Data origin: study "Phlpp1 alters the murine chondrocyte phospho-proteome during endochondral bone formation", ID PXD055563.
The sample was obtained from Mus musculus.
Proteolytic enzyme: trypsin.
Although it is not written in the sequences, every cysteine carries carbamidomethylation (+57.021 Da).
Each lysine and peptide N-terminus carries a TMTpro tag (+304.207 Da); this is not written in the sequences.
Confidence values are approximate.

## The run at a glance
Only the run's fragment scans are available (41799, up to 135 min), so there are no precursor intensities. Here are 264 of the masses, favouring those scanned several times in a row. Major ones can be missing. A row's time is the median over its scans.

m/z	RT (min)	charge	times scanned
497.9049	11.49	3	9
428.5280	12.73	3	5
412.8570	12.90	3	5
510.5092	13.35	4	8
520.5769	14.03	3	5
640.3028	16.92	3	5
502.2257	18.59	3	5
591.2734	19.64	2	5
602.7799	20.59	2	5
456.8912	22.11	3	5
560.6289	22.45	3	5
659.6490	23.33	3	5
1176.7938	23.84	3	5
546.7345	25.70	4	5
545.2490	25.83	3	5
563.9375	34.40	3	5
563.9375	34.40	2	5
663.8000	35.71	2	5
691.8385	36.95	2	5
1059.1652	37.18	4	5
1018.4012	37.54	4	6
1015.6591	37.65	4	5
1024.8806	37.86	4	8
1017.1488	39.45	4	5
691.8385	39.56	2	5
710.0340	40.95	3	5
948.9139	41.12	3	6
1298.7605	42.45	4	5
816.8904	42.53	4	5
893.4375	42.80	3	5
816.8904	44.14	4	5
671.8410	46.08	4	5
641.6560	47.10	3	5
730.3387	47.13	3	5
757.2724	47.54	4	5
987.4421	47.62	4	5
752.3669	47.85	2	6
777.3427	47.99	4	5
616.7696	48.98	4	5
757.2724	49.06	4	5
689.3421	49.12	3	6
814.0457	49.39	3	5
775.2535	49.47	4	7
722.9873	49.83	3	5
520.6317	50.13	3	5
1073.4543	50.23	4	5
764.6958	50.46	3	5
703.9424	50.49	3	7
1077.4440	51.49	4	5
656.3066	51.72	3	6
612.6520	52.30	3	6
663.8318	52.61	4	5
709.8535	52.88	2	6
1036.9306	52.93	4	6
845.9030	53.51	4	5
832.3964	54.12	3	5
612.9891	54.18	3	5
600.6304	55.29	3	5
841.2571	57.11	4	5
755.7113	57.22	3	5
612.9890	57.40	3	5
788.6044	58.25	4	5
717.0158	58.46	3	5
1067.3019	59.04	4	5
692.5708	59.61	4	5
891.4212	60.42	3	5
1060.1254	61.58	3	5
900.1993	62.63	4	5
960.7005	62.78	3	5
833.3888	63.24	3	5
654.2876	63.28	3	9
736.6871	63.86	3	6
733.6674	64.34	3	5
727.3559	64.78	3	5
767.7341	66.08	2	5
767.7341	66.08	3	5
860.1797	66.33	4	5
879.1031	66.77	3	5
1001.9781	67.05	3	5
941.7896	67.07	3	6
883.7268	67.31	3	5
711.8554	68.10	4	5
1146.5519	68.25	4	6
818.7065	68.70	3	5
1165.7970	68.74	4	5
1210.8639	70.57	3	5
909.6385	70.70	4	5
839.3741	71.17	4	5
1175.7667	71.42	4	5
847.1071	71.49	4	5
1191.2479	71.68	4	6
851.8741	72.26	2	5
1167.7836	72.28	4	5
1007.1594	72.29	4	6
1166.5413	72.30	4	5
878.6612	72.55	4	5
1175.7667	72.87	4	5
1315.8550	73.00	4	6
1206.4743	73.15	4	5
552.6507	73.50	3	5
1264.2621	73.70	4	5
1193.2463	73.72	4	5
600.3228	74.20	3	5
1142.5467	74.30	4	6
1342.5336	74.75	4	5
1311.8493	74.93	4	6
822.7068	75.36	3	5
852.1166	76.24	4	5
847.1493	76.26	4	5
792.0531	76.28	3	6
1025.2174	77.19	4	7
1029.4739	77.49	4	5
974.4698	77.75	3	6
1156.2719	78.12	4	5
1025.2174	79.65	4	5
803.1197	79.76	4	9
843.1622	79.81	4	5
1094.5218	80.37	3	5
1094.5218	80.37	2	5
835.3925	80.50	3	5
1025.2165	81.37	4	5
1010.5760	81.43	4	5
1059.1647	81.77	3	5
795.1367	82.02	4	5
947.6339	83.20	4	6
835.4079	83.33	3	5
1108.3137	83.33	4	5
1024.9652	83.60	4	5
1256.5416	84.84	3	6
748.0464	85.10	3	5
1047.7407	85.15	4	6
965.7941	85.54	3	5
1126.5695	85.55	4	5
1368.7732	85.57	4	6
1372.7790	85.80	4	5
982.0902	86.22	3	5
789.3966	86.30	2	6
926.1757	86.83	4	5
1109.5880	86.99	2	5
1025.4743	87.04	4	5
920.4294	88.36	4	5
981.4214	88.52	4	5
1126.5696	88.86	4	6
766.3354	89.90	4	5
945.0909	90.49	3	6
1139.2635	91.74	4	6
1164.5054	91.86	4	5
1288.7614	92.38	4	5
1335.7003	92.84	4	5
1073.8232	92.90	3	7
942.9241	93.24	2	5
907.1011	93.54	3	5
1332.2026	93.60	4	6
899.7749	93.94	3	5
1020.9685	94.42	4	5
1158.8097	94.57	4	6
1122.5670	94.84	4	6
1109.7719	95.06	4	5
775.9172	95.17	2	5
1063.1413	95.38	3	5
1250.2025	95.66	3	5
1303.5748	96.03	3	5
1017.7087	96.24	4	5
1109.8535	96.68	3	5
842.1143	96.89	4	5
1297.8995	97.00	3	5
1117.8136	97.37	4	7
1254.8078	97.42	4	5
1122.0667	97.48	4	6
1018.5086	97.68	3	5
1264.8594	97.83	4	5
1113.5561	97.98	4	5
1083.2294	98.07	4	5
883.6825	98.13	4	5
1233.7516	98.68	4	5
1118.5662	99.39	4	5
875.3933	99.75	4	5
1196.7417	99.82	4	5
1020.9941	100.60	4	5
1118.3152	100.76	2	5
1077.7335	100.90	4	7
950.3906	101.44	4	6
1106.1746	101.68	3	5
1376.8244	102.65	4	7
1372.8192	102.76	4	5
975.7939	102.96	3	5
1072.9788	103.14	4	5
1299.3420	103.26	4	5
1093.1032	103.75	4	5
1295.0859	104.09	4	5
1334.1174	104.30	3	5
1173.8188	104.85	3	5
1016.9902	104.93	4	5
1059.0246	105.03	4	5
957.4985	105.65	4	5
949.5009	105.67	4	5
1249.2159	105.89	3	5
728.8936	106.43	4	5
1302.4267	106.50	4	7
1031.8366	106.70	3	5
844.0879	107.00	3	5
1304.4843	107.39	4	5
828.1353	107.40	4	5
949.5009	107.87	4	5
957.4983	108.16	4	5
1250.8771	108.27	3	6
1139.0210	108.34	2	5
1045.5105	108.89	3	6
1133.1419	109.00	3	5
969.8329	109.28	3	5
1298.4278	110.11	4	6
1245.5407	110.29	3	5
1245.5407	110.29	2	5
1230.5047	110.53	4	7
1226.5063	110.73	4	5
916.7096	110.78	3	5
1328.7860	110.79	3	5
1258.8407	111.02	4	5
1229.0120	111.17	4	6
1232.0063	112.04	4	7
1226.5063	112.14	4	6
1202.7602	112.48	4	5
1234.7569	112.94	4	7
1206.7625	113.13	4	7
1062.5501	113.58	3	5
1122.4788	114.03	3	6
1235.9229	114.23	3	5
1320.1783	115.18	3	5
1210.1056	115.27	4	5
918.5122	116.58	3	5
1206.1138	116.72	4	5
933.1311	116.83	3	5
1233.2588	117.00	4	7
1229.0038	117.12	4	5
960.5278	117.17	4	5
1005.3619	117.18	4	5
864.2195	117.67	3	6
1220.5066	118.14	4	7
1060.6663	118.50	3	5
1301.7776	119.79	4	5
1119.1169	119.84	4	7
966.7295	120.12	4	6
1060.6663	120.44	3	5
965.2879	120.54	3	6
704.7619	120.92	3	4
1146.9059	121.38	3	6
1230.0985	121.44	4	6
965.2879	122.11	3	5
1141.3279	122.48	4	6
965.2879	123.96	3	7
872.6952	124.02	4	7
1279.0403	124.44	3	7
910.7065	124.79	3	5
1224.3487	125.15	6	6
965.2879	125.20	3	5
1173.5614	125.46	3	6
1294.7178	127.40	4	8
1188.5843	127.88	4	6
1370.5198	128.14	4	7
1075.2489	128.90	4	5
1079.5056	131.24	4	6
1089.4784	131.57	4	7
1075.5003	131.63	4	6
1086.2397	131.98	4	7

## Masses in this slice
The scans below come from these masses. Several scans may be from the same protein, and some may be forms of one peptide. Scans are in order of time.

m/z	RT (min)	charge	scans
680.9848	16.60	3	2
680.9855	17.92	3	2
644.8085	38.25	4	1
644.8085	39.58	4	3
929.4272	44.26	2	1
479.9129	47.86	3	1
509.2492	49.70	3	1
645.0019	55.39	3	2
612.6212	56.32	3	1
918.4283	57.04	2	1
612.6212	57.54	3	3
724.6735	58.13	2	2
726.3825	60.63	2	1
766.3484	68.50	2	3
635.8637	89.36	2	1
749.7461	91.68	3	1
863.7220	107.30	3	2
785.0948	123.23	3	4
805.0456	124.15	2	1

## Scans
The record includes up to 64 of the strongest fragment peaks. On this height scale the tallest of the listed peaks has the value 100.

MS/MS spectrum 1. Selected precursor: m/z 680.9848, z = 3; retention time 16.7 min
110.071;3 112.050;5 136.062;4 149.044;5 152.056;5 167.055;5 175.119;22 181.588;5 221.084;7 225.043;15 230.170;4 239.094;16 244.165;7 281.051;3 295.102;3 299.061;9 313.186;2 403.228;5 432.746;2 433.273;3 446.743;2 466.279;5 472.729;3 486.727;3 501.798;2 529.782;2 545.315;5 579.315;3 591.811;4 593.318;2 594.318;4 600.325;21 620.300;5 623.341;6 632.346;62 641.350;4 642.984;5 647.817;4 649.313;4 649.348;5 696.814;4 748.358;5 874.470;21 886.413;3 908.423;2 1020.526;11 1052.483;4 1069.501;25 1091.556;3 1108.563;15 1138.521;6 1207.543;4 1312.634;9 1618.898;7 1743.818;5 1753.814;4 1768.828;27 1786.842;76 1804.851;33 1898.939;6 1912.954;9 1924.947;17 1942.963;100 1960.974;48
Sequence: QTDRS[Phospho]PSHQATTGDR - high, 98%
Interpreted peaks: 110.071 [immonium H] | 175.119 [y1] | 403.228 [b4²⁺] | 433.273 [b1] | 486.727 [b5²⁺] | 529.782 [b7-H3PO4²⁺] | 620.300 [y6] | 647.817 [y12-H3PO4²⁺] | 649.348 [b3] | 748.358 [y7] | 874.470 [b5-H3PO4] | 1052.483 [b6-NH3] | 1069.501 [b6] | 1138.521 [b7-H2O]

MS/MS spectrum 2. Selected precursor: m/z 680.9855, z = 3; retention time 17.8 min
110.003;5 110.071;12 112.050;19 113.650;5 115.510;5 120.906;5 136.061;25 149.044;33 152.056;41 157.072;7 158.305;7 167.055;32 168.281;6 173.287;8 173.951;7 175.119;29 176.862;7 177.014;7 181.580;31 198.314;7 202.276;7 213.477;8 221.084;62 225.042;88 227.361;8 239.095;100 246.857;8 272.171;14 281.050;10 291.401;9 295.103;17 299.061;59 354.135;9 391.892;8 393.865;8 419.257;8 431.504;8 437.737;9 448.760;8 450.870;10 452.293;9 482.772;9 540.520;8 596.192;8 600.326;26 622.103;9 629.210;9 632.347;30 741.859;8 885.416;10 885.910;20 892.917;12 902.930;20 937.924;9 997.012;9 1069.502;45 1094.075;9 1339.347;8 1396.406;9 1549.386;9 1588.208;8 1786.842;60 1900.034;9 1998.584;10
Sequence: QTDRS[Phospho]PSHQATTGDR - medium, 80%; QT[Phospho]DRSPSHQATTGDR - very low, 10%
The doubt is over which residue is modified.
Interpreted peaks for the leading candidate: 110.071 [immonium H] | 175.119 [y1] | 437.737 [b5-H3PO4²⁺] | 885.416 [y8] | 1069.502 [b6]

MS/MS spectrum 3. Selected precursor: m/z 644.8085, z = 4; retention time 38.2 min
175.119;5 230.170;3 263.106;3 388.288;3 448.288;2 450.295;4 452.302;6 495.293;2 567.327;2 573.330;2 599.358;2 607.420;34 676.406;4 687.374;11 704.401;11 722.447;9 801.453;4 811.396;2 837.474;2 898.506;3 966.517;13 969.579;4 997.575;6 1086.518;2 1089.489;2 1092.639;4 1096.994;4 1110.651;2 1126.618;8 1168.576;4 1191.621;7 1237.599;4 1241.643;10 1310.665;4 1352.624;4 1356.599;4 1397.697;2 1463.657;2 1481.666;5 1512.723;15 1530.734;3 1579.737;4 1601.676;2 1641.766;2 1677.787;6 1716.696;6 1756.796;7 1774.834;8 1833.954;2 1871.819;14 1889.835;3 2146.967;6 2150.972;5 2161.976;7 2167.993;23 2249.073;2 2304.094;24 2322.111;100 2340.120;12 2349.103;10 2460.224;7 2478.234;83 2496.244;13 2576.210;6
Sequence: RENPPVEDS[Phospho]SDEDDKR - high, 98%
Interpreted peaks: 175.119 [y1] | 573.330 [b2-NH3] | 607.420 [y2] | 676.406 [a3] | 687.374 [b3-NH3] | 704.401 [b3] | 722.447 [y3] | 801.453 [b4] | 837.474 [y4] | 898.506 [b5] | 966.517 [y5] | 969.579 [a6] | 997.575 [b6] | 1126.618 [b7] | 1168.576 [y7] | 1237.599 [y8-H3PO4] | 1241.643 [b8] | 1310.665 [b9-H3PO4] | 1352.624 [y9-H3PO4] | 1397.697 [b10-H3PO4] | 1481.666 [y10-H3PO4] | 1512.723 [b11-H3PO4] | 1641.766 [b12-H3PO4] | 1677.787 [y12-H3PO4] | 1756.796 [b13-H3PO4] | 1774.834 [y13-H3PO4] | 1871.819 [b14-H3PO4] | 2576.210 [p]

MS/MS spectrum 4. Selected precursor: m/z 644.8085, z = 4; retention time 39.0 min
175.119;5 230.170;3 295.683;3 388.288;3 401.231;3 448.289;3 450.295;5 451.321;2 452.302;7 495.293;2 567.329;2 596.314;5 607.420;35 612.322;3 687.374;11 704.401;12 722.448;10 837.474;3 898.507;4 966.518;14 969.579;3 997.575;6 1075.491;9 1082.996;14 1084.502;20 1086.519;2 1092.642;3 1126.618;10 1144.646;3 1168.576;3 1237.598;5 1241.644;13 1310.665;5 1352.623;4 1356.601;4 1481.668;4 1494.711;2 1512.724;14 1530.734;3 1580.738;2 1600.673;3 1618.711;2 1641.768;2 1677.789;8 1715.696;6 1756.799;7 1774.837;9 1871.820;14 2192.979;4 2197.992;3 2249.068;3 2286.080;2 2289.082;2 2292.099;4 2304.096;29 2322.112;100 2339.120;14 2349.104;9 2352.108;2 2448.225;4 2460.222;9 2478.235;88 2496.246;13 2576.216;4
The same precursor as scan 3. Recurring here: scan 3's b7, b8, y1, y2, y3, y4, y5 and y7.
Sequence: RENPPVEDS[Phospho]SDEDDKR - fairly high, 95%
Interpreted peaks: 175.119 [y1] | 295.683 [b2²⁺] | 401.231 [b4²⁺] | 607.420 [y2] | 612.322 [b8-H2O²⁺] | 687.374 [b3-NH3] | 704.401 [b3] | 722.448 [y3] | 837.474 [y4] | 898.507 [b5] | 966.518 [y5] | 969.579 [a6] | 997.575 [b6] | 1126.618 [b7] | 1168.576 [y7] | 1237.598 [y8-H3PO4] | 1241.644 [b8] | 1310.665 [b9-H3PO4] | 1352.623 [y9-H3PO4] | 1481.668 [y10-H3PO4] | 1512.724 [b11-H3PO4] | 1580.738 [y11-H3PO4] | 1641.768 [b12-H3PO4] | 1677.789 [y12-H3PO4] | 1756.799 [b13-H3PO4] | 1774.837 [y13-H3PO4] | 1871.820 [b14-H3PO4] | 2576.216 [p]

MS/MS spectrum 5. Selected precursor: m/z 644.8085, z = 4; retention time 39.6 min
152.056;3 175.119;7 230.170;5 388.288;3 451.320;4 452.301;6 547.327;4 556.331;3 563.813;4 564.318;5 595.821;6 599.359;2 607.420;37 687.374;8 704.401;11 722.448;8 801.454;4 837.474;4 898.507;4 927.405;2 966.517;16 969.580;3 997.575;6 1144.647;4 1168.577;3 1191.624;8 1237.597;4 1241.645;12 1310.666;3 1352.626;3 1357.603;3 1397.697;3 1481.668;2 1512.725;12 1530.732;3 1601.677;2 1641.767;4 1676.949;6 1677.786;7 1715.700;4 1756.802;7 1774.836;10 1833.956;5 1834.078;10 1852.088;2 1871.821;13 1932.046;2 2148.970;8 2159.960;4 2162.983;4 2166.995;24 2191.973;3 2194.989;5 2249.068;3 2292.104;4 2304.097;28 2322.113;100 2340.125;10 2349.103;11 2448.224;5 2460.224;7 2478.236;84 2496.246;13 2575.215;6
Same precursor as scan 3. Shared peaks include scan 3's b6, b8, y1, y2, y3, y4, y5 and y7.
Sequence: RENPPVEDS[Phospho]SDEDDKR - fairly high, 95%
Interpreted peaks: 175.119 [y1] | 563.813 [b7²⁺] | 564.318 [b7²⁺+i] | 607.420 [y2] | 687.374 [b3-NH3] | 704.401 [b3] | 722.448 [y3] | 801.454 [b4] | 837.474 [y4] | 898.507 [b5] | 966.517 [y5] | 969.580 [a6] | 997.575 [b6] | 1168.577 [y7] | 1237.597 [y8-H3PO4] | 1241.645 [b8] | 1310.666 [b9-H3PO4] | 1352.626 [y9-H3PO4] | 1397.697 [b10-H3PO4] | 1481.668 [y10-H3PO4] | 1512.725 [b11-H3PO4] | 1641.767 [b12-H3PO4] | 1677.786 [y12-H3PO4] | 1756.802 [b13-H3PO4] | 1774.836 [y13-H3PO4] | 1871.821 [b14-H3PO4]

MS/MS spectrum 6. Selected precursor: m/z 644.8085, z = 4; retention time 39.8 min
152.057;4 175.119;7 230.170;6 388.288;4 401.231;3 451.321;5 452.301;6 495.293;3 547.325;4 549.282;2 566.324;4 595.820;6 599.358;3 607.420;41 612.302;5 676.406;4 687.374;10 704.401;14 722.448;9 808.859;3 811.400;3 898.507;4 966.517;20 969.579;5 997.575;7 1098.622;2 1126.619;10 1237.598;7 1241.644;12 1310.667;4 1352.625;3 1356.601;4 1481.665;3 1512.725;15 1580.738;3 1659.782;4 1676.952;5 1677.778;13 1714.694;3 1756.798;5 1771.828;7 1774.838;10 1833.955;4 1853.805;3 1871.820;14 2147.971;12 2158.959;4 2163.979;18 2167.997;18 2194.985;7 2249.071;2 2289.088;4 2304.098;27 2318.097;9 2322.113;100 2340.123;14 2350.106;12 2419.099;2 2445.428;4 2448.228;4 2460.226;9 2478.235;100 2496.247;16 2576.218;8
The same precursor as scan 3, but 2 min later. The peaks in common include that scan's b5, b6, b7, b8, y1, y2, y3 and y5.
Sequence: RENPPVEDS[Phospho]SDEDDKR - low, 50%; RENPPVEDSS[Phospho]DEDDKR - low, 45%
The doubt is over which residue is modified.
Interpreted peaks for the leading candidate: 175.119 [y1] | 401.231 [b4²⁺] | 607.420 [y2] | 676.406 [a3] | 687.374 [b3-NH3] | 704.401 [b3] | 722.448 [y3] | 898.507 [b5] | 966.517 [y5] | 969.579 [a6] | 997.575 [b6] | 1098.622 [a7] | 1126.619 [b7] | 1237.598 [y8-H3PO4] | 1241.644 [b8] | 1310.667 [b9-H3PO4] | 1352.625 [y9-H3PO4] | 1481.665 [y10-H3PO4] | 1512.725 [b11-H3PO4] | 1580.738 [y11-H3PO4] | 1677.778 [y12-H3PO4] | 1756.798 [b13-H3PO4] | 1774.838 [y13-H3PO4] | 1871.820 [b14-H3PO4] | 2576.218 [p]

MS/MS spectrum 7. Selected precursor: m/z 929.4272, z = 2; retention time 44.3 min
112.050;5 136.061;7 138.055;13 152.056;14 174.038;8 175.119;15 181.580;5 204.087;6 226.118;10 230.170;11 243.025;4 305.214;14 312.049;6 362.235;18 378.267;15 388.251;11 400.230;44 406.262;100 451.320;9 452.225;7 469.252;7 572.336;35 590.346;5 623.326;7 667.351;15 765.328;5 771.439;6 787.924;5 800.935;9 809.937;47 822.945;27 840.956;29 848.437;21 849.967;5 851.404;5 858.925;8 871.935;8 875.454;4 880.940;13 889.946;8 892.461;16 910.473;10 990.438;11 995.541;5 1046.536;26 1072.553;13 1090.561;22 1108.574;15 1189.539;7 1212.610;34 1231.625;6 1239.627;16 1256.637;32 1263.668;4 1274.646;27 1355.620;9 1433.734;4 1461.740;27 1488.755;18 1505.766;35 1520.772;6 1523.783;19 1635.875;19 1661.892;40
Sequence: TPS[Phospho]PTPQPTS[Phospho]PQR - medium, 65%; TPSPT[Phospho]PQPTS[Phospho]PQR - very low, 25%; T[Phospho]PSPTPQPTS[Phospho]PQR - very low, 5%
The doubt is over which residue is modified.
Interpreted peaks for the leading candidate: 175.119 [y1] | 305.214 [whole tag] | 378.267 [a1] | 400.230 [y3] | 406.262 [b1] | 469.252 [y4-H3PO4] | 572.336 [b3-H3PO4] | 667.351 [y6-H3PO4] | 765.328 [y6] | 892.461 [y8-H3PO4] | 990.438 [y8] | 995.541 [b7-H3PO4] | 1090.561 [y10-H3PO4]

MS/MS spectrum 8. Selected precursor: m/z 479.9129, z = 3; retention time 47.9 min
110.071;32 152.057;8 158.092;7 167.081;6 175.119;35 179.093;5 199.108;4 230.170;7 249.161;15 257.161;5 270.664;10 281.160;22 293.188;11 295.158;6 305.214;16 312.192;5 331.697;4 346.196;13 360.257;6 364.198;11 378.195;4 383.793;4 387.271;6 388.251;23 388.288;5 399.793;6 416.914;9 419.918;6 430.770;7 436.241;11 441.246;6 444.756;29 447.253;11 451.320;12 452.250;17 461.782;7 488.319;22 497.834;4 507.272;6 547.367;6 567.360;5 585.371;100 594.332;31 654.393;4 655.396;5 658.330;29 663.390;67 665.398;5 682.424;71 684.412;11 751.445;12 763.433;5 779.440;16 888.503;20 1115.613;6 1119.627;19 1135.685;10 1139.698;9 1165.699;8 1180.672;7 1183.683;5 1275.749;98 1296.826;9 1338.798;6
Sequence: M[Oxidation]HS[Phospho]PPTIVR - high, 99%
Interpreted peaks: 110.071 [immonium H] | 158.092 [y1-NH3] | 175.119 [y1] | 199.108 [internal-PT] | 257.161 [y2-NH3] | 293.188 [y5²⁺] | 295.158 [b2²⁺] | 305.214 [whole tag] | 312.192 [internal-PTI] | 378.195 [b4-H3PO4²⁺] | 387.271 [y3] | 444.756 [y8-H3PO4²⁺] | 447.253 [p-H3PO4³⁺] | 452.250 [b1] | 488.319 [y4] | 567.360 [y5-H2O] | 585.371 [y5] | 658.330 [b3-H3PO4] | 665.398 [y6-NH3] | 682.424 [y6] | 751.445 [y7-H3PO4] | 888.503 [y8-H3PO4]

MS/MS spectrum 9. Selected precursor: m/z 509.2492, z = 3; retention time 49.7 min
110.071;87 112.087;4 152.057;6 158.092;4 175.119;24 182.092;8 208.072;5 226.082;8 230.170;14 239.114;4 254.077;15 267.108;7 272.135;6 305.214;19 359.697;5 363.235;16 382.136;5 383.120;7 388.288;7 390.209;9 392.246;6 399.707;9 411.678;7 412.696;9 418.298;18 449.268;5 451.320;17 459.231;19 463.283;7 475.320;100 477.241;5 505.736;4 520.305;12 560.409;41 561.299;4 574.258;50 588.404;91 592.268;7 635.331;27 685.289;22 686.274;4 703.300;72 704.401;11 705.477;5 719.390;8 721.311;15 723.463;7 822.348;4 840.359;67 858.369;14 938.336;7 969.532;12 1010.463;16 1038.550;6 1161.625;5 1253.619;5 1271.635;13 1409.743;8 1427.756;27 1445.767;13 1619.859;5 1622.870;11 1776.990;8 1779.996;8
Sequence: LGIHEDS[Phospho]TNR - high, 98%
Interpreted peaks: 110.071 [immonium H] | 112.087 [immonium R-NH3] | 158.092 [y1-NH3] | 175.119 [y1] | 239.114 [internal-HE-CO] | 267.108 [internal-HE] | 272.135 [y2-NH3] | 305.214 [whole tag] | 363.235 [b4²⁺] | 382.136 [internal-HED] | 390.209 [y3] | 418.298 [b1] | 459.231 [y4-H3PO4] | 475.320 [b2] | 505.736 [y9-H3PO4²⁺] | 560.409 [a3] | 574.258 [y5-H3PO4] | 588.404 [b3] | 703.300 [y6-H3PO4] | 840.359 [y7-H3PO4] | 938.336 [y7] | 969.532 [b6] | 1010.463 [y9-H3PO4] | 1038.550 [b7-H3PO4]

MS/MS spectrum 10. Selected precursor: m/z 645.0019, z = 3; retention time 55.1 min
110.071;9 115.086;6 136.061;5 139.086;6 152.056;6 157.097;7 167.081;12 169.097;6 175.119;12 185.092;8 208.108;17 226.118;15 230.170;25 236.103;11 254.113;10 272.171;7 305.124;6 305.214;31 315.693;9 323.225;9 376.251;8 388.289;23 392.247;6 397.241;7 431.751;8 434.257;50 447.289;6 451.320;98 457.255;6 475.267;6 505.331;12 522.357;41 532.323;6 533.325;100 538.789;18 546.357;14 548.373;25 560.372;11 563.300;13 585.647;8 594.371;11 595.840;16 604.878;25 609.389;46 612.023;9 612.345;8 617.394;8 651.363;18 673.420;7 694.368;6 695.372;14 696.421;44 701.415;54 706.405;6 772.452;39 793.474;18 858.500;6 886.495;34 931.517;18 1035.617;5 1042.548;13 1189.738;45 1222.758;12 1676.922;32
Sequence: EVPAANSS[Phospho]PSSAK - fairly high, 95%
Interpreted peaks: 157.097 [internal-PS-CO] | 167.081 [internal-PS-H2O] | 169.097 [internal-PA] | 185.092 [internal-PS] | 305.214 [whole tag] | 397.241 [y5²⁺] | 431.751 [y6-H3PO4²⁺] | 434.257 [b1] | 451.320 [y1] | 475.267 [y7-H3PO4²⁺] | 505.331 [a2] | 522.357 [y2] | 533.325 [b2] | 609.389 [y3] | 612.345 [p-H3PO4³⁺] | 673.420 [a4] | 696.421 [y4] | 701.415 [b4] | 772.452 [b5] | 793.474 [y5] | 858.500 [a6] | 886.495 [b6] | 1042.548 [b8-H3PO4]

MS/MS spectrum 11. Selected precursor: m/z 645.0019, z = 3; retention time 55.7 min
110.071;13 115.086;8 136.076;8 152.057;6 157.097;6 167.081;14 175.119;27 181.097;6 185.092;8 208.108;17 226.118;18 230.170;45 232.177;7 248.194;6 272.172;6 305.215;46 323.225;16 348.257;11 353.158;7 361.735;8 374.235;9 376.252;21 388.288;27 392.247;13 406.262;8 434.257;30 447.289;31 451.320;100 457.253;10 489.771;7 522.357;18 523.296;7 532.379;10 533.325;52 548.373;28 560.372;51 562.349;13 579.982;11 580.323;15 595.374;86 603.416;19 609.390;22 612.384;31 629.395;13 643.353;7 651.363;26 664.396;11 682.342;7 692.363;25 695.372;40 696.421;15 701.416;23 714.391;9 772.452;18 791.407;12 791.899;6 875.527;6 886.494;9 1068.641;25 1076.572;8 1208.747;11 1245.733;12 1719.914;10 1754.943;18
Same precursor as scan 10. Recurring here: that scan's b2, b4, b5, b6, y1, y2, y3 and y4.
Sequence: EVPAANSS[Phospho]PSSAK - medium, 75%; EVPAANS[Phospho]SPSSAK - very low, 20%
The doubt is over which residue is modified.
Interpreted peaks for the leading candidate: 305.215 [whole tag] | 406.262 [a1] | 434.257 [b1] | 451.320 [y1] | 522.357 [y2] | 533.325 [b2] | 609.390 [y3] | 696.421 [y4] | 701.416 [b4] | 772.452 [b5] | 886.494 [b6]

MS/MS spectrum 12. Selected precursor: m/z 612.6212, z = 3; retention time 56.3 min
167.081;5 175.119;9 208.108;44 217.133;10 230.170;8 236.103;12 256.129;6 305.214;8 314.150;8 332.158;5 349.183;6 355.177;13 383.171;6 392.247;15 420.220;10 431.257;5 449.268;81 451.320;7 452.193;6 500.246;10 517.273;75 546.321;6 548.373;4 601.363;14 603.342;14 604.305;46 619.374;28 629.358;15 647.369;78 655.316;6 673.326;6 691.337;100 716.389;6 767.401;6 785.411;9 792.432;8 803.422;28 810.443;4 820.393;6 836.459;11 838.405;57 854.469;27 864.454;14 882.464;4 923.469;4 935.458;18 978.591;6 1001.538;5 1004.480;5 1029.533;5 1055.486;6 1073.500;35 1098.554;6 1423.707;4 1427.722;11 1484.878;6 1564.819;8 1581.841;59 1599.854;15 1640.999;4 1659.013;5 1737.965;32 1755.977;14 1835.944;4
Sequence: SGPTSS[Phospho]PFSSPASSR - medium, 80%; SGPTS[Phospho]SPFSSPASSR - very low, 15%
The doubt is over which residue is modified.
Interpreted peaks for the leading candidate: 175.119 [y1] | 256.129 [internal-GPT] | 305.214 [whole tag] | 332.158 [y3-NH3] | 349.183 [y3] | 392.247 [b1] | 420.220 [y4] | 431.257 [b2-H2O] | 449.268 [b2] | 500.246 [y5-NH3] | 517.273 [y5] | 546.321 [b3] | 604.305 [y6] | 619.374 [a4] | 629.358 [b4-H2O] | 647.369 [b4] | 673.326 [y7-H2O] | 691.337 [y7] | 716.389 [b5-H2O] | 803.422 [b6-H3PO4] | 820.393 [y8-H2O] | 838.405 [y8] | 935.458 [y9] | 1004.480 [y10-H3PO4]

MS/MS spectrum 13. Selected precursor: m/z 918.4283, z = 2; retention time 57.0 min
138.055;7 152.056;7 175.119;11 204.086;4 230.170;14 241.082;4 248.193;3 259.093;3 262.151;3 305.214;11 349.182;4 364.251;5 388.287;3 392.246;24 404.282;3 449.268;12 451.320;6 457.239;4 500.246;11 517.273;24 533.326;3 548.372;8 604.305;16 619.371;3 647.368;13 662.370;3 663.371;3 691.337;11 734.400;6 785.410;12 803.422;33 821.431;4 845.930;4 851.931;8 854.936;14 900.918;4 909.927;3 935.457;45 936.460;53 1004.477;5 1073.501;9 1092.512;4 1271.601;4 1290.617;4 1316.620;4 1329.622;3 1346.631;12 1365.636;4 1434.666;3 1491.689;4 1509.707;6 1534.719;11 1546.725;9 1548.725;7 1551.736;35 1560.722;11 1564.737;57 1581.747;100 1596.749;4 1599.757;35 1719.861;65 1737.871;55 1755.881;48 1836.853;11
Sequence: SGPTSS[Phospho]PFSSPASSR - high, 99%
Interpreted peaks: 175.119 [y1] | 262.151 [y2] | 305.214 [whole tag] | 349.182 [y3] | 364.251 [a1] | 392.246 [b1] | 449.268 [b2] | 500.246 [y5-NH3] | 517.273 [y5] | 604.305 [y6] | 619.371 [a4] | 647.368 [b4] | 691.337 [y7] | 734.400 [b5] | 803.422 [b6-H3PO4] | 935.457 [y9] | 936.460 [y9+i] | 1004.477 [y10-H3PO4] | 1346.631 [y14-H3PO4]

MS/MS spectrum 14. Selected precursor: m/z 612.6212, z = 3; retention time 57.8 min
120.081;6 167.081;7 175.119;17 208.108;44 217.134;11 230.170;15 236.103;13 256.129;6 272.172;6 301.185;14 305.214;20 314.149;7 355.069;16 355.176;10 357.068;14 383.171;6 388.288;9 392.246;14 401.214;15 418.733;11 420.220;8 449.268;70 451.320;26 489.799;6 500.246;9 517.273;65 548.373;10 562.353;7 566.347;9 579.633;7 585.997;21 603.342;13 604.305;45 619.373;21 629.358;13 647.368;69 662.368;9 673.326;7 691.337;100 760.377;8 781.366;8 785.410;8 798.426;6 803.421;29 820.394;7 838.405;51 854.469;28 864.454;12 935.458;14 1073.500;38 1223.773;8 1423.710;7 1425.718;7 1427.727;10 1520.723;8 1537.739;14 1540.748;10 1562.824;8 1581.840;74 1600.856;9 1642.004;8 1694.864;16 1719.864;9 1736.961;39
Same neutral mass as scan 13, at another charge. The peaks in common include that scan's b1, b2, b4, y1, y5, y6, y7 and y9.
Sequence: SGPTSS[Phospho]PFSSPASSR - fairly high, 85%; SGPTS[Phospho]SPFSSPASSR - very low, 10%
The doubt is over which residue is modified.
Interpreted peaks for the leading candidate: 120.081 [immonium F] | 175.119 [y1] | 256.129 [internal-GPT] | 305.214 [whole tag] | 392.246 [b1] | 420.220 [y4] | 449.268 [b2] | 500.246 [y5-NH3] | 517.273 [y5] | 604.305 [y6] | 619.373 [a4] | 629.358 [b4-H2O] | 647.368 [b4] | 673.326 [y7-H2O] | 691.337 [y7] | 803.421 [b6-H3PO4] | 820.394 [y8-H2O] | 838.405 [y8] | 935.458 [y9]

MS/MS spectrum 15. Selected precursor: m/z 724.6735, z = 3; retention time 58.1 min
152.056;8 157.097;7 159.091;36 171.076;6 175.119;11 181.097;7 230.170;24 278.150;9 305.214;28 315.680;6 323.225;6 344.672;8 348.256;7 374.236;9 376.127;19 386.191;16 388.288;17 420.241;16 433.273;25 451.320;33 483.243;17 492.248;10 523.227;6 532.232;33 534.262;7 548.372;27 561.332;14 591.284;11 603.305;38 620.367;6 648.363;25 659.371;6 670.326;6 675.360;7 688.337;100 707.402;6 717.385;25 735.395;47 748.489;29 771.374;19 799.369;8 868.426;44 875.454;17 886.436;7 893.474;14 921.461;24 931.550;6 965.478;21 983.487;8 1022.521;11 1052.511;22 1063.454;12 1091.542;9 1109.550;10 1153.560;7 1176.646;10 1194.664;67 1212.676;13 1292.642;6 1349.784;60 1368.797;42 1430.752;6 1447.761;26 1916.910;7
Sequence: QQSSWTSPPT[Phospho]PGSSGQR - high, 99%
Interpreted peaks: 159.091 [immonium W] | 175.119 [y1] | 305.214 [whole tag] | 344.672 [y7²⁺] | 376.127 [internal-PPT[Phospho]] | 386.191 [y8-H3PO4²⁺] | 433.273 [b1] | 483.243 [y10-H3PO4²⁺] | 523.227 [y10-H2O²⁺] | 532.232 [y10²⁺] | 534.262 [y5] | 561.332 [b2] | 591.284 [y6] | 620.367 [a3] | 648.363 [b3] | 670.326 [y7-H2O] | 688.337 [y7] | 707.402 [a4] | 717.385 [b4-H2O] | 735.395 [b4] | 771.374 [y8-H3PO4] | 868.426 [y9-H3PO4] | 965.478 [y10-H3PO4] | 1022.521 [b6] | 1052.511 [y11-H3PO4] | 1063.454 [y10] | 1091.542 [b7-H2O] | 1109.550 [b7] | 1153.560 [y12-H3PO4]

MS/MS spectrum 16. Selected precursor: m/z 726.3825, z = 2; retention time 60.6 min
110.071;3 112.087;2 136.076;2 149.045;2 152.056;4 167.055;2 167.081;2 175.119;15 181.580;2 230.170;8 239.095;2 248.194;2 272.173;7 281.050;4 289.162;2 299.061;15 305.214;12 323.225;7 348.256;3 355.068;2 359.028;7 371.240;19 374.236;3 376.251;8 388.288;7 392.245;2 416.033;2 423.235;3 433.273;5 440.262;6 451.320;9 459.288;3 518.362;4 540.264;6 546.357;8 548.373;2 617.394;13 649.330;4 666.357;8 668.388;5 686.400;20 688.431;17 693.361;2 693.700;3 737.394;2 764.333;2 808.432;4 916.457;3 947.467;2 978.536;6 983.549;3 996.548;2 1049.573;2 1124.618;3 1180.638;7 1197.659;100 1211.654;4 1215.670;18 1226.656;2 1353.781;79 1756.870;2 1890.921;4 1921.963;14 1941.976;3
Sequence: AGLAAPES[Phospho]PVR - high, 99%
Interpreted peaks: 112.087 [immonium R-NH3] | 175.119 [y1] | 305.214 [whole tag] | 348.256 [a1] | 371.240 [y3] | 376.251 [b1] | 433.273 [b2] | 440.262 [y4-H3PO4] | 518.362 [a3] | 546.357 [b3] | 617.394 [b4] | 666.357 [y6-H3PO4] | 688.431 [b5] | 737.394 [y7-H3PO4] | 764.333 [y6] | 808.432 [y8-H3PO4] | 978.536 [y10-H3PO4] | 983.549 [b8-H3PO4]

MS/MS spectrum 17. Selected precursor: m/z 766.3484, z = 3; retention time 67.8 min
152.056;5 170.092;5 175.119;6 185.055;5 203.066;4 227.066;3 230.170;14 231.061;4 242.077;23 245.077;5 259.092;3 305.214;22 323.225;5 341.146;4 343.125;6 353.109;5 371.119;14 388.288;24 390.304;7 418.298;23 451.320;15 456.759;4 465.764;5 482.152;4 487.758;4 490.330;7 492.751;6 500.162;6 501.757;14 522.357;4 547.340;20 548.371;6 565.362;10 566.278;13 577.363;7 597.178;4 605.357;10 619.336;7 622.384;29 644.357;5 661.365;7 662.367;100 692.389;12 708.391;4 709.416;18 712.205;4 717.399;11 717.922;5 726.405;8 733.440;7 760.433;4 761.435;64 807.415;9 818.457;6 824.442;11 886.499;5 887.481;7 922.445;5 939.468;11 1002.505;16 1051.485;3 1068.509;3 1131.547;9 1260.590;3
Sequence: no confident match

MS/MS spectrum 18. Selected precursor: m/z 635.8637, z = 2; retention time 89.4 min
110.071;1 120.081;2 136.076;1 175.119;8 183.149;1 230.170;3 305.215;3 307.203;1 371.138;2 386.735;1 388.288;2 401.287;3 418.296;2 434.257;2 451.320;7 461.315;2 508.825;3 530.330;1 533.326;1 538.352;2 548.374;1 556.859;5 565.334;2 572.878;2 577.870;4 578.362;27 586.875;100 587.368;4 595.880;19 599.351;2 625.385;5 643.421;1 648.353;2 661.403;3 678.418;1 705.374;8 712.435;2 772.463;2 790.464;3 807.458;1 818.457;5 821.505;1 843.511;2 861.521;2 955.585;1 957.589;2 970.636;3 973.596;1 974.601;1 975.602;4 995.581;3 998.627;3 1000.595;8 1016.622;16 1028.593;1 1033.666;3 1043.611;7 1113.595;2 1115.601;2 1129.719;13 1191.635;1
Sequence: RLS[Phospho]ELLR - high, 99%
Interpreted peaks: 175.119 [y1] | 305.215 [whole tag] | 386.735 [b4-H3PO4²⁺] | 401.287 [y3] | 461.315 [b1] | 530.330 [y4] | 586.875 [p-H3PO4²⁺] | 599.351 [y5-H3PO4] | 643.421 [b3-H3PO4] | 712.435 [y6-H3PO4] | 772.463 [b4-H3PO4] | 998.627 [b6-H3PO4]

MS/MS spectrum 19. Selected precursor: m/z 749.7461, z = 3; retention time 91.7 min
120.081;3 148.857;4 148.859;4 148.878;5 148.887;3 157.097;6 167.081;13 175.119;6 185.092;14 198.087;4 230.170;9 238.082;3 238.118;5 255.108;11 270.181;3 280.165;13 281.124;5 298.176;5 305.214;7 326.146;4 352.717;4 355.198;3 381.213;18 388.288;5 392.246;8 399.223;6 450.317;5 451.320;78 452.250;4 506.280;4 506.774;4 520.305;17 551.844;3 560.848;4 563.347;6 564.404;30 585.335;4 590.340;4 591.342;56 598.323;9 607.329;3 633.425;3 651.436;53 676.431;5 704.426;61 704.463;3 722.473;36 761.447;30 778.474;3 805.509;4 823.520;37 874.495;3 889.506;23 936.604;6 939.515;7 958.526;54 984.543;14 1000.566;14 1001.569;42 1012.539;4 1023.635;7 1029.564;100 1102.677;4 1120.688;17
Sequence: SQALGQS[Phospho]APSLTASLK - high, 99%
Interpreted peaks: 157.097 [internal-PS-CO] | 167.081 [internal-PS-H2O] | 185.092 [internal-PS] | 280.165 [internal-PSL-H2O] | 298.176 [internal-PSL] | 305.214 [whole tag] | 392.246 [b1] | 399.223 [internal-PSLT] | 451.320 [y1] | 520.305 [b2] | 551.844 [y8-H2O²⁺] | 560.848 [y8²⁺] | 563.347 [a3] | 564.404 [y2] | 591.342 [b3] | 633.425 [y3-H2O] | 651.436 [y3] | 676.431 [a4] | 704.426 [b4] | 704.463 [y4-H2O] | 722.473 [y4] | 761.447 [b5] | 805.509 [y5-H2O] | 823.520 [y5] | 889.506 [b6] | 936.604 [y6] | 958.526 [b7-H3PO4] | 1023.635 [y7] | 1029.564 [b8-H3PO4] | 1102.677 [y8-H2O] | 1120.688 [y8]

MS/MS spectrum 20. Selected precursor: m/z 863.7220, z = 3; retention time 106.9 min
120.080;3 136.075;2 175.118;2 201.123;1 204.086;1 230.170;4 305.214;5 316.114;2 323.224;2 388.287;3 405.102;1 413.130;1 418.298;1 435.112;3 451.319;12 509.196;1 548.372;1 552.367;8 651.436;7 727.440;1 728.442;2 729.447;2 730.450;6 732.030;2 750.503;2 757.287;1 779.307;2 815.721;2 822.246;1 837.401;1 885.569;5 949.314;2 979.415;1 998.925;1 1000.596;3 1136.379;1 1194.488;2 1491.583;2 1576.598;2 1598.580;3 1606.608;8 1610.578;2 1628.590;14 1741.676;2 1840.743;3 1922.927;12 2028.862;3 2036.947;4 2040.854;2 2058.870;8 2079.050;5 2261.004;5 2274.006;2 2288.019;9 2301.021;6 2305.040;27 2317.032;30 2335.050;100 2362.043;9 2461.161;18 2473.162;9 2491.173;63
Sequence: not identified

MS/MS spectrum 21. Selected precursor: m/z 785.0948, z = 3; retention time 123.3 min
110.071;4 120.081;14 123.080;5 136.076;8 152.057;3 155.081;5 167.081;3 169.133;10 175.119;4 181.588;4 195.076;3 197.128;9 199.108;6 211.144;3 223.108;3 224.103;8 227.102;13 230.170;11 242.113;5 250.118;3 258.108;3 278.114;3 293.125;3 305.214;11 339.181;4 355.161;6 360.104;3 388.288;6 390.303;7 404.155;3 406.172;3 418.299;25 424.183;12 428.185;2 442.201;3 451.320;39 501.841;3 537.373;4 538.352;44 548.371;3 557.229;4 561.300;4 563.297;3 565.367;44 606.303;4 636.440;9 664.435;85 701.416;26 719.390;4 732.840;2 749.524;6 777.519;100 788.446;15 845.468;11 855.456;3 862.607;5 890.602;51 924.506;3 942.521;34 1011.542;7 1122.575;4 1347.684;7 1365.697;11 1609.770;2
Sequence: LFVLLPEQS[Phospho]PGSYSK - high, 99%
Interpreted peaks: 120.081 [immonium F] | 136.076 [immonium Y] | 155.081 [internal-PG] | 199.108 [internal-PE-CO] | 211.144 [internal-LP] | 224.103 [internal-PGS-H2O] | 227.102 [internal-PE] | 242.113 [internal-PGS] | 258.108 [internal-EQ] | 305.214 [whole tag] | 355.161 [internal-PEQ] | 390.303 [a1] | 418.299 [b1] | 451.320 [y1] | 537.373 [a2] | 538.352 [y2] | 565.367 [b2] | 636.440 [a3] | 664.435 [b3] | 701.416 [y3] | 749.524 [a4] | 777.519 [b4] | 788.446 [y4] | 845.468 [y5] | 862.607 [a5] | 890.602 [b5] | 924.506 [y6-H2O] | 942.521 [y6] | 1011.542 [y7-H3PO4] | 1365.697 [y10-H3PO4]

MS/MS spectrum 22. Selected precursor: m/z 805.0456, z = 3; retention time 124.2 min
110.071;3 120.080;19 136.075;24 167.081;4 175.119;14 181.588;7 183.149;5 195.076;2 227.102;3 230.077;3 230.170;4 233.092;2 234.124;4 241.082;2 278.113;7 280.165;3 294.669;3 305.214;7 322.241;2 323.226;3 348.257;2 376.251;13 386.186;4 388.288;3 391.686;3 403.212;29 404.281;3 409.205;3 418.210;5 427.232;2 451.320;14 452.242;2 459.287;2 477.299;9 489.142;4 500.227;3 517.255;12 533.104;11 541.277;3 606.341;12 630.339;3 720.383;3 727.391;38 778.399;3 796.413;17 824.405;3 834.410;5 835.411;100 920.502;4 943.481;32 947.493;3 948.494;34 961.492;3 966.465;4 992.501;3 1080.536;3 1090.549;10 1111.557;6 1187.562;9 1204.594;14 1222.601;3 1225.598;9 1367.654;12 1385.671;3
Sequence: ATENDIYNFFS[Phospho]PLNPMR - high, 99%
Interpreted peaks: 120.080 [immonium F] | 136.075 [immonium Y] | 175.119 [y1] | 230.077 [internal-ND] | 278.113 [internal-YN] | 305.214 [whole tag] | 348.257 [a1] | 376.251 [b1] | 386.186 [y3-NH3] | 403.212 [y3] | 459.287 [b2-H2O] | 477.299 [b2] | 500.227 [y4-NH3] | 517.255 [y4] | 606.341 [b3] | 630.339 [y5] | 720.383 [b4] | 727.391 [y6] | 796.413 [y7-H3PO4] | 835.411 [b5] | 920.502 [a6] | 943.481 [y8-H3PO4] | 948.494 [b6] | 1090.549 [y9-H3PO4] | 1111.557 [b7] | 1204.594 [y10-H3PO4] | 1225.598 [b8] | 1367.654 [y11-H3PO4]

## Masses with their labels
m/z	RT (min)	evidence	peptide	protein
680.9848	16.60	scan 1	QTDRS[Phospho]PSHQATTGDR	Mast4
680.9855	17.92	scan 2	QTDRS[Phospho]PSHQATTGDR (site uncertain)	Mast4
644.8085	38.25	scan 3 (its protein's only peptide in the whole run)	RENPPVEDS[Phospho]SDEDDKR	Stt3b (rests on one peptide)
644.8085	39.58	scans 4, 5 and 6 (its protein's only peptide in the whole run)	RENPPVEDS[Phospho]SDEDDKR	Stt3b (rests on one peptide)
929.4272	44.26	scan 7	TPS[Phospho]PTPQPTS[Phospho]PQR (site uncertain)	Mast4
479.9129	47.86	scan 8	M[Oxidation]HS[Phospho]PPTIVR	Mast4
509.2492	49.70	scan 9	LGIHEDS[Phospho]TNR	Hsp90ab1
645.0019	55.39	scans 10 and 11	EVPAANSS[Phospho]PSSAK	Mast4
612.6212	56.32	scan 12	SGPTSS[Phospho]PFSSPASSR (site uncertain)	Pom121
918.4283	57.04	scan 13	SGPTSS[Phospho]PFSSPASSR	Pom121
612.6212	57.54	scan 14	SGPTSS[Phospho]PFSSPASSR (site uncertain)	Pom121
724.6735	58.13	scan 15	QQSSWTSPPT[Phospho]PGSSGQR	Pom121
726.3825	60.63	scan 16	AGLAAPES[Phospho]PVR	Mast4
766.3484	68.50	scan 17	unlabelled	-
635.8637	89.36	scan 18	RLS[Phospho]ELLR	Hsp90ab1 (or a close relative)
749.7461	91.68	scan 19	SQALGQS[Phospho]APSLTASLK	Mast4
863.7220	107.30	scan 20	unlabelled	-
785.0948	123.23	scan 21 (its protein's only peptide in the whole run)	LFVLLPEQS[Phospho]PGSYSK	Usp47 (rests on one peptide)
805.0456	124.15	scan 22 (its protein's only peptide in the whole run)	ATENDIYNFFS[Phospho]PLNPMR	Hnrnph2 (rests on one peptide)

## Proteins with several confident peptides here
- Scans 1, 2, 7, 8, 10, 11, 16 and 19: 6 peptides of Microtubule-associated serine/threonine-protein kinase 4 (Mast4, Q811L6). These scans cover residues 198-213, 1380-1392, 1415-1423, 1769-1779, 2349-2363 and 2471-2483 of its 2618 residues.
- Scans 9 and 18: 2 peptides of Heat shock protein HSP 90-beta (Hsp90ab1, P11499). These scans cover residues 439-448 and 450-456 of its 724 residues. 1 of the peptides could also come from a close relative.
- Scans 12, 13, 14 and 15: 2 peptides of Nuclear envelope pore membrane protein POM 121 (Pom121, Q8K3Z9). These scans cover residues 404-418 and 463-479 of its 1200 residues.